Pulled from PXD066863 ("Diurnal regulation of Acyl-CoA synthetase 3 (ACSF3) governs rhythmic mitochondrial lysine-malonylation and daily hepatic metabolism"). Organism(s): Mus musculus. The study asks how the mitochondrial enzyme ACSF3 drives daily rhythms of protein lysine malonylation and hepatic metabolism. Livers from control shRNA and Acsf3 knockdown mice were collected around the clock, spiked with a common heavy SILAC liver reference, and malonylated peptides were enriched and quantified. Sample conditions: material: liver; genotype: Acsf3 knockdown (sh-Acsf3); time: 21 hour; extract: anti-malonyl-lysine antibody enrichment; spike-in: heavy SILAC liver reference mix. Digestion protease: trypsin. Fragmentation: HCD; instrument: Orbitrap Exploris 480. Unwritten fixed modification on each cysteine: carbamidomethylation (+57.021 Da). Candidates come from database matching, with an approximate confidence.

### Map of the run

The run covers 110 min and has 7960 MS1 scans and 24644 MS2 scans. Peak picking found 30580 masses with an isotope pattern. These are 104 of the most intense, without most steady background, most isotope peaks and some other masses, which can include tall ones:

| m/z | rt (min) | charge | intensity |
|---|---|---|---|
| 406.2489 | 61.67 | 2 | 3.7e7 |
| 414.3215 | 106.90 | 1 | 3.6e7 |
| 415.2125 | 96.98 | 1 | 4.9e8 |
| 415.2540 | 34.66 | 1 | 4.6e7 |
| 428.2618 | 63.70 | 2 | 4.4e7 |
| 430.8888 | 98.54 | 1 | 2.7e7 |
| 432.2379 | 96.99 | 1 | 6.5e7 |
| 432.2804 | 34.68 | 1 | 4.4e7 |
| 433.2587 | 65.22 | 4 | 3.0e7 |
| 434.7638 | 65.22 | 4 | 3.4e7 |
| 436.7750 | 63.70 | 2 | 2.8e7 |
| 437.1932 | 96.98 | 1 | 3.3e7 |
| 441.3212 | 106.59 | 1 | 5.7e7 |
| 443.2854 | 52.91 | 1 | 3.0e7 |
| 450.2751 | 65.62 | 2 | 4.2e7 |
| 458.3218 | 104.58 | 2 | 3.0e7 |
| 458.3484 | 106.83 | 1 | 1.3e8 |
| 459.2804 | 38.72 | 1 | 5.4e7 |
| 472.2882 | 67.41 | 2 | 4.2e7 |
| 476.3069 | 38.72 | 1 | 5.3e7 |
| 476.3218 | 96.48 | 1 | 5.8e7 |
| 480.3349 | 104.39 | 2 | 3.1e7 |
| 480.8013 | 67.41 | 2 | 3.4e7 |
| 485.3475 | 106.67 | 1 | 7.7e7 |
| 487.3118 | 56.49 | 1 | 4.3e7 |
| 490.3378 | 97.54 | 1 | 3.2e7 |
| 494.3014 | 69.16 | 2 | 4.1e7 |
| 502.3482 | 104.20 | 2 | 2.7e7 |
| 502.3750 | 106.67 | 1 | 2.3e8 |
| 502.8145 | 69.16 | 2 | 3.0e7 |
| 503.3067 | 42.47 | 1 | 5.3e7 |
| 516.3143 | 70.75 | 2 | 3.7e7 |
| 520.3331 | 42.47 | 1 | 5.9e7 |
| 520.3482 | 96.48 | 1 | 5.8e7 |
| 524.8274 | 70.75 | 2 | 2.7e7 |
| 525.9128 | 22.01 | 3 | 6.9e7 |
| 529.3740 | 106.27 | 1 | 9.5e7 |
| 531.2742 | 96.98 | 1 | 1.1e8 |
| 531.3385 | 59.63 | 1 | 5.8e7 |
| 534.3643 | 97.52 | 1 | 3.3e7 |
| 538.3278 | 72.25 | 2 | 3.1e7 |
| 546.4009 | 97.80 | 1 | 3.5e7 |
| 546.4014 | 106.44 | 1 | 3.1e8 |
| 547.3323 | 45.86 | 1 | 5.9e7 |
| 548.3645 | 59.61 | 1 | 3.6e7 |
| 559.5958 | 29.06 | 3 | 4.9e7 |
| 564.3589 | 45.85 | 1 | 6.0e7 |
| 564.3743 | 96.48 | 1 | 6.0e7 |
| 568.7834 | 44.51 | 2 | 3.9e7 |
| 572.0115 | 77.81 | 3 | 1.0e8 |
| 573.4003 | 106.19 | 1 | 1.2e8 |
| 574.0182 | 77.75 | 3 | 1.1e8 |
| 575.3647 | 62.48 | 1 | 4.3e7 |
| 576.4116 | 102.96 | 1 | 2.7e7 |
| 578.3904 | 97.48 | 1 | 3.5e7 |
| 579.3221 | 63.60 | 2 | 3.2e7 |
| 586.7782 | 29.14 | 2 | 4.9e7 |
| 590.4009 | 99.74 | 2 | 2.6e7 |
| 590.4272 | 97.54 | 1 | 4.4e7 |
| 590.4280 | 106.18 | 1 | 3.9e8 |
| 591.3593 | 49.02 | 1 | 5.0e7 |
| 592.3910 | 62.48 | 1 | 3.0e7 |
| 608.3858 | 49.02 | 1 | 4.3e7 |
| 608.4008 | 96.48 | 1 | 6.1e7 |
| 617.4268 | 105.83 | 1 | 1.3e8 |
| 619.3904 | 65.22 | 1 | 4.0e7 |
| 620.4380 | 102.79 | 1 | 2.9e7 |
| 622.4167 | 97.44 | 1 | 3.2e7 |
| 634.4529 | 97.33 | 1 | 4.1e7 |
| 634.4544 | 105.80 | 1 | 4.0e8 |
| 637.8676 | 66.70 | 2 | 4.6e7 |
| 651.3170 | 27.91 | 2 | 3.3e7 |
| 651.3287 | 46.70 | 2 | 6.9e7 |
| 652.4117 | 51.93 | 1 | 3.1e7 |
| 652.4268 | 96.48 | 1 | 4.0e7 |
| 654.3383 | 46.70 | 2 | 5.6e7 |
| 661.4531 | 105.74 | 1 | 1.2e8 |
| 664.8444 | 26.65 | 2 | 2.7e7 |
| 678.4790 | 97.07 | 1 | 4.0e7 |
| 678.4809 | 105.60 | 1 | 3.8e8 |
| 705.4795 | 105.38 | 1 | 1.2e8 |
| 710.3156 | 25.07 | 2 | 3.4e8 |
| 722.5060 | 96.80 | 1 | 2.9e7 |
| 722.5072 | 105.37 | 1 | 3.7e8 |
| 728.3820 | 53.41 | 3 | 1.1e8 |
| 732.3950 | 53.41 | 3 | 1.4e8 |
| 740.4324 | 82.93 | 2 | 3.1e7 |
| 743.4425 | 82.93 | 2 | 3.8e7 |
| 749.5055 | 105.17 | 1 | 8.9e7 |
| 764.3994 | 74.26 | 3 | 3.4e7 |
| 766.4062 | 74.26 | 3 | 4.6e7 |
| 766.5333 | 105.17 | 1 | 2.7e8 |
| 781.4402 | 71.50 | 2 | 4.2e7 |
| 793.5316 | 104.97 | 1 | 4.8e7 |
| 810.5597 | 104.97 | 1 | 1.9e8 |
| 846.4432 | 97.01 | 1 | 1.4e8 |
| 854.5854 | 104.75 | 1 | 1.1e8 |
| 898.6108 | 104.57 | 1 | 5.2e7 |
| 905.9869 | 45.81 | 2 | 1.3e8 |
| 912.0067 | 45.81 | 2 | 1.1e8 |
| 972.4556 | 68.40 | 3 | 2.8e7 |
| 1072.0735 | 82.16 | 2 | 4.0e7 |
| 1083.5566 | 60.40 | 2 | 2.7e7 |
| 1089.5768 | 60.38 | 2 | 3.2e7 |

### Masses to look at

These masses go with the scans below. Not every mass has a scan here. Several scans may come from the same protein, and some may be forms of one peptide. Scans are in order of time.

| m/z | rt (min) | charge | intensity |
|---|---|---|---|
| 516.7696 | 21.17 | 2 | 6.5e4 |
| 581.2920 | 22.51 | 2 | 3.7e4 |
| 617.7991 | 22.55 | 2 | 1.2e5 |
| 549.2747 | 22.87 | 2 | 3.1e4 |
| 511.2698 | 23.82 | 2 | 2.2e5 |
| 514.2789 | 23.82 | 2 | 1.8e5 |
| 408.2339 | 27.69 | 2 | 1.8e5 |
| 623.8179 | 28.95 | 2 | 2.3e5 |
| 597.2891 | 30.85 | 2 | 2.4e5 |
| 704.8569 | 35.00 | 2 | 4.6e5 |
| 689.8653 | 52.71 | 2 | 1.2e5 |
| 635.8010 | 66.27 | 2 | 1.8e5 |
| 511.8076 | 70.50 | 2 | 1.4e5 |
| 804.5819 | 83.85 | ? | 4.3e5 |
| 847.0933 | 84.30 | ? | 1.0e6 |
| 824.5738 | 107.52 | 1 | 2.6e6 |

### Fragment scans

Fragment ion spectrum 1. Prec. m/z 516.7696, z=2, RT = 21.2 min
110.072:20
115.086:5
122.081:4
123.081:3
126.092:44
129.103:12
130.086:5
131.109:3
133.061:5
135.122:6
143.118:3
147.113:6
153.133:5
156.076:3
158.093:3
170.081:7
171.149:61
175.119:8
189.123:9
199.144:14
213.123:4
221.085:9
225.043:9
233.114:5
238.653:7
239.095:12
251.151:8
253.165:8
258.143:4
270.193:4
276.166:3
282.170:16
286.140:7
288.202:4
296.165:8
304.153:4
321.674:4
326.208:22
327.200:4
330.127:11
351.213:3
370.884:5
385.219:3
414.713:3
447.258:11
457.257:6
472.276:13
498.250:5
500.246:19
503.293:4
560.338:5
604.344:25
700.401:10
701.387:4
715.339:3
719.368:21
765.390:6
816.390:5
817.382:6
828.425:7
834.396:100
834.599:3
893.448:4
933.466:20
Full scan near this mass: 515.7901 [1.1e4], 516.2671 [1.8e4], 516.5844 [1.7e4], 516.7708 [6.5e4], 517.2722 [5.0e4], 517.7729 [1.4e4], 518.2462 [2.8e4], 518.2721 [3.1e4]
Explained peaks: 175.119 is y1 +R, 276.166 is y2 +T, 503.293 is y4 +NI, 604.344 is y5 +T, 719.368 is y6 +D, 834.396 is y7 +D, 933.466 is y8 +V, 199.144 is b2 +VV, 158.093 is y1-NH3, 816.390 is y7-H2O, 296.165 is b3-H2O, 171.149 is a2, 330.127 is internal VDD
Proposed sequence: VVDDTNITR, 99%

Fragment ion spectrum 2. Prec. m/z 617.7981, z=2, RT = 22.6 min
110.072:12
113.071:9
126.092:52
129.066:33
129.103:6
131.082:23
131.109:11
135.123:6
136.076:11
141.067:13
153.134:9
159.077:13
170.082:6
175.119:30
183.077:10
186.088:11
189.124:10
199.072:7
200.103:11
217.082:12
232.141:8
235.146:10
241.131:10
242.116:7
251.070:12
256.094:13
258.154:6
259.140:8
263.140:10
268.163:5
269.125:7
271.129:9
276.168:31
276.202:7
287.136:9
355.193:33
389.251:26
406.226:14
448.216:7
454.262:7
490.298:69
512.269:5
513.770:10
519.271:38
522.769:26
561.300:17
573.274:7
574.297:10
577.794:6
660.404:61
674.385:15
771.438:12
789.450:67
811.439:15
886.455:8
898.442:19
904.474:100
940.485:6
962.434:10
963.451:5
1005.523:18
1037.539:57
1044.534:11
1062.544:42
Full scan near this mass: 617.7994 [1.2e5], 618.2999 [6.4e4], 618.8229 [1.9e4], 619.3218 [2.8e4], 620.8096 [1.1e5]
Explained peaks: 175.119 is y1 +R, 276.168 is y2 +T, 389.251 is y3 +L, 490.298 is y4 +T, 129.066 is b2 +GA, 186.088 is b3 +G, 287.136 is b4 +T, 258.154 is y2-H2O, 259.140 is y2-NH3, 269.125 is b4-H2O
Proposed sequence: GAGTDEK(mal)TLTR, 99%

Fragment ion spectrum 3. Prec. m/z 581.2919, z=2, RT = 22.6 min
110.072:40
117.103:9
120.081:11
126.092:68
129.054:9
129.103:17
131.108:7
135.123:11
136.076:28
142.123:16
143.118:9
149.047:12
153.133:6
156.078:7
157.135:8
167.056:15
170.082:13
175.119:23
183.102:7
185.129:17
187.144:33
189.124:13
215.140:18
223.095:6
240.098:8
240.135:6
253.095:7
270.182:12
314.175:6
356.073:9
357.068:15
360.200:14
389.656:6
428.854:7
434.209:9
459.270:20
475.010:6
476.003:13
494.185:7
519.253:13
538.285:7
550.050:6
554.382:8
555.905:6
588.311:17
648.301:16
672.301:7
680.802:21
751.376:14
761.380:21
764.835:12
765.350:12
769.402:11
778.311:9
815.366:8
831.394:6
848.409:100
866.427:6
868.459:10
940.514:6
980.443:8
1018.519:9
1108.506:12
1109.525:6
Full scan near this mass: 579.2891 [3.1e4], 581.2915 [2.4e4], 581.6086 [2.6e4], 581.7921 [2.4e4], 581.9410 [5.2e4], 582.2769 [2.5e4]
Explained peaks: 175.119 is y1 +R, 519.253 is y4 +TEN, 648.301 is y5 +E, 761.380 is y6 +L, 848.409 is y7 +S, 314.175 is b2 +VK(mal), 831.394 is y7-NH3
Proposed sequence: VK(mal)SLETENR, 99%

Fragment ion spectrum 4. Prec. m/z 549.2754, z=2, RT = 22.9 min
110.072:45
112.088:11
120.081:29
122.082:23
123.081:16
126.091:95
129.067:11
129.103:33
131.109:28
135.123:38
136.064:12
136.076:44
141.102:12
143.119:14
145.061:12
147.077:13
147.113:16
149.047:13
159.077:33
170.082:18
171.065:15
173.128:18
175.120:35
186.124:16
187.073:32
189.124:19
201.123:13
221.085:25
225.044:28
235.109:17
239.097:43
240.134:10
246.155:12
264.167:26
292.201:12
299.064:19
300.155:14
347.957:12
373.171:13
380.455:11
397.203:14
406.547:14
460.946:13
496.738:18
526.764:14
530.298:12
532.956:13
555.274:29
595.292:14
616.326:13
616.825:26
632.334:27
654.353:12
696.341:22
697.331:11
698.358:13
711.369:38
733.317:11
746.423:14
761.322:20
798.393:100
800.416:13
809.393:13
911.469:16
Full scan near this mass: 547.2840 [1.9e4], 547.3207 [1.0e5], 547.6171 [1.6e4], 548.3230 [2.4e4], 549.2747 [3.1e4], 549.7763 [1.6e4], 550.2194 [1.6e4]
Explained peaks: 397.203 is y3 +DEK(+6), 555.274 is y5 +GT, 711.369 is y7 +GV, 798.393 is y8 +S, 911.469 is y9 +I, 187.073 is b2 +DA, 300.155 is b3 +I, 135.123 is y1-H2O, 264.167 is y2-H2O, 159.077 is a2, 373.171 is internal VGTD
Proposed sequence: DAISGVGTDEK(+6), 99%

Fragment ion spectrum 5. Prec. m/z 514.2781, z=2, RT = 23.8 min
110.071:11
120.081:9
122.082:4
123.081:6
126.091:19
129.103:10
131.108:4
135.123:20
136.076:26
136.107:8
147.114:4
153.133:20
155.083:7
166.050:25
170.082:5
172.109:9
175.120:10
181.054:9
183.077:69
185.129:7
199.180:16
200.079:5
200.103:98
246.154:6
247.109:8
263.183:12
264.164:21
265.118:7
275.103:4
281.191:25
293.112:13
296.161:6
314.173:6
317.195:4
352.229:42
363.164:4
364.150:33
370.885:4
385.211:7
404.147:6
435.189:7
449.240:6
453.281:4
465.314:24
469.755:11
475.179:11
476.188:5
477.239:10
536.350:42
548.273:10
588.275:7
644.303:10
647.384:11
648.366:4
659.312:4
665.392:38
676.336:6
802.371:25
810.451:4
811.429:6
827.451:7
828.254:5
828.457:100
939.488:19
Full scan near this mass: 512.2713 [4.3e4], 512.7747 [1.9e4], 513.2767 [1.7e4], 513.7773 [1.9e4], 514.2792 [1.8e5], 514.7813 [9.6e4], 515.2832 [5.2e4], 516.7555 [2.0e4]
Explained peaks: 153.133 is y1 +K(+6), 281.191 is y2 +Q, 352.229 is y3 +A, 465.314 is y4 +L, 536.350 is y5 +A, 665.392 is y6 +E, 828.457 is y7 +Y, 200.103 is b2 +AQ, 363.164 is b3 +Y, 676.336 is b6 +EAL, 135.123 is y1-H2O, 136.107 is y1-NH3, 263.183 is y2-H2O, 264.164 is y2-NH3, 647.384 is y6-H2O, 648.366 is y6-NH3, 810.451 is y7-H2O, 811.429 is y7-NH3, 939.488 is y8-NH3, 469.755 is y8-H2O++, 183.077 is b2-NH3, 475.179 is b4-NH3, 172.109 is a2, 185.129 is internal AL, 265.118 is internal YE-CO, 275.103 is internal YE-H2O, 293.112 is internal YE, 296.161 is internal EAL-H2O, 314.173 is internal EAL, 364.150 is internal YEA, 385.211 is internal EALA, 136.076 is Y immonium
Proposed sequence: AQYEALAQK(+6), 99%

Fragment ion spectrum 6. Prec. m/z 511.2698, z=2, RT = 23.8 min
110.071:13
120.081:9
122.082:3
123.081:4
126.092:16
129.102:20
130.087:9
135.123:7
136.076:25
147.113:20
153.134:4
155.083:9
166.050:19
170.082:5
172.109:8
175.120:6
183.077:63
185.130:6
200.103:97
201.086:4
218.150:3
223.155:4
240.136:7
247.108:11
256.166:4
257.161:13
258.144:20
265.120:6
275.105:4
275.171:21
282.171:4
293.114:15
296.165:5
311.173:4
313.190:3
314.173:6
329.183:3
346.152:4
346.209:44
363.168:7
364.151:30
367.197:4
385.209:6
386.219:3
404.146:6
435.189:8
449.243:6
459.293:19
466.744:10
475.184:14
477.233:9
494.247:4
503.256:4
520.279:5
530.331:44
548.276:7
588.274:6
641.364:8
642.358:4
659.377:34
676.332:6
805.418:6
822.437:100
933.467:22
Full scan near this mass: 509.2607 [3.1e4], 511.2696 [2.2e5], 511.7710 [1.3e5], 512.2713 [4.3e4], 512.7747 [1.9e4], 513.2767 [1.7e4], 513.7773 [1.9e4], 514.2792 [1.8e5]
Relative to scan 5, this peptide measures about 6.02 Da lighter. The peaks in common include that scan's b2, b3 and b6. Moved by the same mass: that scan's y1 to 147.113, y2 to 275.171, y3 to 346.209, y4 to 459.293, y5 to 530.331.
Explained peaks: 147.113 is y1 +K, 275.171 is y2 +Q, 346.209 is y3 +A, 459.293 is y4 +L, 530.331 is y5 +A, 659.377 is y6 +E, 822.437 is y7 +Y, 200.103 is b2 +AQ, 363.168 is b3 +Y, 676.332 is b6 +EAL, 129.102 is y1-H2O, 130.087 is y1-NH3, 257.161 is y2-H2O, 258.144 is y2-NH3, 329.183 is y3-NH3, 641.364 is y6-H2O, 805.418 is y7-NH3, 933.467 is y8-NH3, 466.744 is y8-H2O++, 183.077 is b2-NH3, 475.184 is b4-NH3, 172.109 is a2, 185.130 is internal AL, 201.086 is internal EA, 256.166 is internal ALA, 265.120 is internal YE-CO, 275.105 is internal YE-H2O, 293.114 is internal YE, 313.190 is internal LAQ, 314.173 is internal EAL, 364.151 is internal YEA, 385.209 is internal EALA, 477.233 is internal YEAL, 136.076 is Y immonium
Proposed sequence: AQYEALAQK, 99%

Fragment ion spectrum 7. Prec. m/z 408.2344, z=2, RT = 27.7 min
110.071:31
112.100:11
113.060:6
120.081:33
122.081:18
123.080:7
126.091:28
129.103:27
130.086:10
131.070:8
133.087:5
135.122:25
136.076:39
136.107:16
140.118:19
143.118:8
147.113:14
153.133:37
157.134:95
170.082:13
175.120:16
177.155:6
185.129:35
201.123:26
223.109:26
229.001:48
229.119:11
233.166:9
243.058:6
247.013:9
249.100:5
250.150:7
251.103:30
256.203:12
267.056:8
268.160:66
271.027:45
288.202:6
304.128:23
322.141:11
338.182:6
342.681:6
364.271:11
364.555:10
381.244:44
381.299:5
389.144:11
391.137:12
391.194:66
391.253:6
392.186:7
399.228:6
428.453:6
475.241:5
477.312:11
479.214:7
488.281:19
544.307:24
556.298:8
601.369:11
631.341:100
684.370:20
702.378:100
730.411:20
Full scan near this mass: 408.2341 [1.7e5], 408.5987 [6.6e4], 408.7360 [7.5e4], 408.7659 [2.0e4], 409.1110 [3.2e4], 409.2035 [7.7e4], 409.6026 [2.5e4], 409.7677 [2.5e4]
Explained peaks: 153.133 is y1 +K(+6), 268.160 is y2 +D, 381.244 is y3 +L, 544.307 is y4 +Y, 631.341 is y5 +S, 702.378 is y6 +A, 185.129 is b2 +LA, 135.122 is y1-H2O, 136.107 is y1-NH3, 250.150 is y2-H2O, 684.370 is y6-H2O, 157.134 is a2, 399.228 is precursor-H2O++, 201.123 is internal LD-CO, 223.109 is internal SY-CO, 229.119 is internal LD, 251.103 is internal SY, 304.128 is internal ASY-H2O, 322.141 is internal ASY, 479.214 is internal SYLD, 136.076 is Y immonium
Proposed sequence: LASYLDK(+6), 99%

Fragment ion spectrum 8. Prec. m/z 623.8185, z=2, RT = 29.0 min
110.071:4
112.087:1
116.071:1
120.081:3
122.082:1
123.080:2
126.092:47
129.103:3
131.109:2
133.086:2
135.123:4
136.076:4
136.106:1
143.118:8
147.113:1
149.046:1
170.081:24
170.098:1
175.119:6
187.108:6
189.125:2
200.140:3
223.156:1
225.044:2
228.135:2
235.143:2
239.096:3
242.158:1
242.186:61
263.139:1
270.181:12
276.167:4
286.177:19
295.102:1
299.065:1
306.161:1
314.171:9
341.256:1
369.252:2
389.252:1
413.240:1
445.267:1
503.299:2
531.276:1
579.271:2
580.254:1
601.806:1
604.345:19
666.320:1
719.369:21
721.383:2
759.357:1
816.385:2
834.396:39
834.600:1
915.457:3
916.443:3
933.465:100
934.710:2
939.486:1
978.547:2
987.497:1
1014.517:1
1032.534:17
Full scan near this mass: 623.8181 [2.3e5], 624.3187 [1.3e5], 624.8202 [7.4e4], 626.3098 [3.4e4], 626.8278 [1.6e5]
Against scan 1, this peptide measures about 214.10 Da heavier. The peaks in common include scan 1's y1, y2, y4, y5, y6, y7 and y8. Shifted by that mass: scan 1's b2 to 413.240 (b3 here).
Explained peaks: 175.119 is y1 +R, 276.167 is y2 +T, 389.252 is y3 +I, 503.299 is y4 +N, 604.345 is y5 +T, 719.369 is y6 +D, 834.396 is y7 +D, 933.465 is y8 +V, 1032.534 is y9 +V, 314.171 is b2 +K(mal)V, 413.240 is b3 +V, 816.385 is y7-H2O, 915.457 is y8-H2O, 916.443 is y8-NH3, 1014.517 is y9-H2O, 187.108 is a1, 286.177 is a2, 200.140 is internal NI-CO, 228.135 is internal NI, 112.087 is R-NH3 immonium
Proposed sequence: K(mal)VVDDTNITR, 99%

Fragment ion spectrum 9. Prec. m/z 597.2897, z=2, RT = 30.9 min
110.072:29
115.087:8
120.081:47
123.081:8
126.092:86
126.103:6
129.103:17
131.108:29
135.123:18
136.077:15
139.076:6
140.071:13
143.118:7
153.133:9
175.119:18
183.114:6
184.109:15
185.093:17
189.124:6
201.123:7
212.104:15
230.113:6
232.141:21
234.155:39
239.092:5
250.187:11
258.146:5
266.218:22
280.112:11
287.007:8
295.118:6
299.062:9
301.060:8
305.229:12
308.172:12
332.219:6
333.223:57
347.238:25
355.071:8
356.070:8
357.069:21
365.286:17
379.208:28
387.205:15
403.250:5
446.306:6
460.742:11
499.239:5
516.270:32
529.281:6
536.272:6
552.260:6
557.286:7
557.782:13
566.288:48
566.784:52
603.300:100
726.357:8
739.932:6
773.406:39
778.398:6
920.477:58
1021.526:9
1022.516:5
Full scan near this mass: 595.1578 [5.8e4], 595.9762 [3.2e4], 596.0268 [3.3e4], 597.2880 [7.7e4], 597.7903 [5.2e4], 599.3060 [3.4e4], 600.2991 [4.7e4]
Explained peaks: 175.119 is y1 +R, 232.141 is y2 +G, 379.208 is y3 +F, 516.270 is y4 +H, 603.300 is y5 +S, 230.113 is b2 +QT, 499.239 is y4-NH3, 212.104 is b2-H2O, 110.072 is H immonium, 120.081 is F immonium
Proposed sequence: QTFK(mal)SHFGR, 99%

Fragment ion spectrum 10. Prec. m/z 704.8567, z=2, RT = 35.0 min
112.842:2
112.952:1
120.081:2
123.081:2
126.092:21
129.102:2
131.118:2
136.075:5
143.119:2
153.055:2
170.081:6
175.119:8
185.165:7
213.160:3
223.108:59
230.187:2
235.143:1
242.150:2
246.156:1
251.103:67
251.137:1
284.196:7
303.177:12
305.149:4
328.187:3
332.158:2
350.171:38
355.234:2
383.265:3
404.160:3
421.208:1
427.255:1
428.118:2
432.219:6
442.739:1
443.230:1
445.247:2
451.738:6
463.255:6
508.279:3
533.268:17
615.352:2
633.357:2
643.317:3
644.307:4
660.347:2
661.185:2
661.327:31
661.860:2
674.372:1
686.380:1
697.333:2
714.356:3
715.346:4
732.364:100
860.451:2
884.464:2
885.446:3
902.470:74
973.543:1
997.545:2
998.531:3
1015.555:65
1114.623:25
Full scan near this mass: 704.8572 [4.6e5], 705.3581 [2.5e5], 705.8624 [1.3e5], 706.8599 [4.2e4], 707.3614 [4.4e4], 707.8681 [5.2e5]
Explained peaks: 175.119 is y1 +R, 246.156 is y2 +A, 303.177 is y3 +G, 432.219 is y4 +E, 533.268 is y5 +T, 661.327 is y6 +Q, 732.364 is y7 +A, 251.103 is b2 +SY, 350.171 is b3 +V, 463.255 is b4 +L, 643.317 is y6-H2O, 714.356 is y7-H2O, 332.158 is b3-H2O, 445.247 is b4-H2O, 223.108 is a2, 185.165 is internal VL-CO, 213.160 is internal VL, 328.187 is internal LK(mal), 427.255 is internal VLK(mal), 136.075 is Y immonium
Proposed sequence: SYVLK(mal)AQTEGAR, 99%

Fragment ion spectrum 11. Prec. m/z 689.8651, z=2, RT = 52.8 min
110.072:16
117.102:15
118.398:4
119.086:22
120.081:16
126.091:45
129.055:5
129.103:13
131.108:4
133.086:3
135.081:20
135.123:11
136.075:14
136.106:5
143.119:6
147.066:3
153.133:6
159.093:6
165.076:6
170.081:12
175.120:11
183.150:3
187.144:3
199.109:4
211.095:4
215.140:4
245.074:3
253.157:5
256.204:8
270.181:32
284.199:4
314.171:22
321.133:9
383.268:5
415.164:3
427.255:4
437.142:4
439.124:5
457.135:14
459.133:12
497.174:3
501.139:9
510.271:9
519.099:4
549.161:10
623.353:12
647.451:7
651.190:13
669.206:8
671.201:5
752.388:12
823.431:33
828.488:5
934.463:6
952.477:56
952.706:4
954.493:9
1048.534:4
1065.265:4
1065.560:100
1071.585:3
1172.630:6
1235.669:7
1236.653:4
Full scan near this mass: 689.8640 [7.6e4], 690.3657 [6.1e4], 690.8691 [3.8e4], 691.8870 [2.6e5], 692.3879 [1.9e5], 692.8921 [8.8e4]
Explained peaks: 175.120 is y1 +R, 510.271 is y4 +ATY, 623.353 is y5 +I, 752.388 is y6 +E, 823.431 is y7 +A, 952.477 is y8 +E, 1065.560 is y9 +L, 314.171 is b2 +VK(mal), 427.255 is b3 +L, 934.463 is y8-H2O, 1048.534 is y9-NH3, 136.075 is Y immonium
Proposed sequence: VK(mal)LEAEIATYR, 99%

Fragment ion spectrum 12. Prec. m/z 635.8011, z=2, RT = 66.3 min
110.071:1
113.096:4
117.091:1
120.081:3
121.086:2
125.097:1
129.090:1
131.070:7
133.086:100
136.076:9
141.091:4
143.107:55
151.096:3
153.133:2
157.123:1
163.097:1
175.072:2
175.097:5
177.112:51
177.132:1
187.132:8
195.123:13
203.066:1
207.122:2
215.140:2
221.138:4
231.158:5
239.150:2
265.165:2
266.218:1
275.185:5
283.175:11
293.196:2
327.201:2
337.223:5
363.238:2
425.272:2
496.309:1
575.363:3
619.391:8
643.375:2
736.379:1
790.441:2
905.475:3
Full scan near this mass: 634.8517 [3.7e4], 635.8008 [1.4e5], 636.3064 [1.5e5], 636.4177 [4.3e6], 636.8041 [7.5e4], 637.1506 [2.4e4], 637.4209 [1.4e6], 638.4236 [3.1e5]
Explained peaks: 153.133 is y1 +K(+6), 266.218 is y2 +I, 496.309 is y4 +TE, 643.375 is y5 +F, 790.441 is y6 +F, 905.475 is y7 +D, 203.066 is b2 +DS, 175.072 is a2, 120.081 is F immonium, 136.076 is Y immonium
Proposed sequence: DSYDFFTEIK(+6), 90%

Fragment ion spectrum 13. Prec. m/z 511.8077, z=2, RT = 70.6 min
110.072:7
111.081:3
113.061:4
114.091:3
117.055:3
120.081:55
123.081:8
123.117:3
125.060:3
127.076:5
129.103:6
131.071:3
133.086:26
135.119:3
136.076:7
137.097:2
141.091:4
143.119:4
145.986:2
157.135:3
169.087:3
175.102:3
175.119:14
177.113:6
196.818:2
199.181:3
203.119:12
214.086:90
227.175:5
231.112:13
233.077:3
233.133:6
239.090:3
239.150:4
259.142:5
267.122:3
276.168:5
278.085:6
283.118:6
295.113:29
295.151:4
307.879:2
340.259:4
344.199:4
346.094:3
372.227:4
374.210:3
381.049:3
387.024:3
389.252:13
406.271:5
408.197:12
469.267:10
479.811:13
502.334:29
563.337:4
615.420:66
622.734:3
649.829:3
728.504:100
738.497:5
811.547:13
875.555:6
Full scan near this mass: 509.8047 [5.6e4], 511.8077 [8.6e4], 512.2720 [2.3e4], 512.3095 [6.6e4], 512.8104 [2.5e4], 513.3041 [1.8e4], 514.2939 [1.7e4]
Explained peaks: 175.119 is y1 +R, 276.168 is y2 +T, 389.252 is y3 +L, 502.334 is y4 +L, 615.420 is y5 +L, 728.504 is y6 +I, 295.113 is b2 +FM(ox), 408.197 is b3 +I, 259.142 is y2-NH3, 372.227 is y3-NH3, 811.547 is y7-CH4SO, 231.112 is b2-CH4SO, 344.199 is b3-CH4SO, 479.811 is precursor-CH4SO++, 199.181 is internal IL-CO, 227.175 is internal IL, 340.259 is internal ILL, 374.210 is internal M(ox)IL, 120.081 is F immonium
Proposed sequence: FM(ox)ILLLTR, 99%

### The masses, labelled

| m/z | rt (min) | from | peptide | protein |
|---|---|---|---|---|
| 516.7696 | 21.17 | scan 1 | VVDDTNITR | Krt18 (or a close relative) |
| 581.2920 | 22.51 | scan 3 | VK(mal)SLETENR | Krt18 (or a close relative) |
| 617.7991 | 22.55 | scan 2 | GAGTDEK(mal)TLTR | Anxa6 |
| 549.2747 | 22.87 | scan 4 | DAISGVGTDEK(+6) | Anxa6 |
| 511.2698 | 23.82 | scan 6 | AQYEALAQK | Krt18 (or a close relative) |
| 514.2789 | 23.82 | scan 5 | AQYEALAQK(+6) | Krt18 (or a close relative) |
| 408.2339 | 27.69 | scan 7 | LASYLDK(+6) | Krt18 (or a close relative) |
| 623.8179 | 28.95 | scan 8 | K(mal)VVDDTNITR | Krt18 (or a close relative) |
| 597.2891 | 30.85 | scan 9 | QTFK(mal)SHFGR | Anxa6 |
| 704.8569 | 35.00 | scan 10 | SYVLK(mal)AQTEGAR | Aldh8a1 |
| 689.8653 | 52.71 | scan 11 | VK(mal)LEAEIATYR | Krt18 (or a close relative) |
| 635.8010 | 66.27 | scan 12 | DSYDFFTEIK(+6) | Aldh8a1 |
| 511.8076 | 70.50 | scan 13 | FM(ox)ILLLTR | Gimap4 |
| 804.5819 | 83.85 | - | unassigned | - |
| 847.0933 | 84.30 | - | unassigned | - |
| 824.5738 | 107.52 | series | probably a PEG-type polymer or detergent, one of a series with steps of C2H4O | - |

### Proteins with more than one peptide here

- Scans 1, 3, 5, 6, 7, 8 and 11: 6 peptides of Keratin, type I cytoskeletal 18 (Krt18, P05784). These scans cover residues 83-98, 180-189, 247-255 and 364-374 of its 423 residues. 1 of the peptides could also come from a close relative.
- Scans 2, 4 and 9: 3 peptides of Annexin A6 (Anxa6, P14824). These scans cover residues 103-113, 403-411 and 614-624 of its 673 residues.
- Scans 10 and 12: 2 peptides of 2-aminomuconic semialdehyde dehydrogenase (Aldh8a1, Q8BH00). These scans cover residues 340-351 and 472-481 of its 487 residues.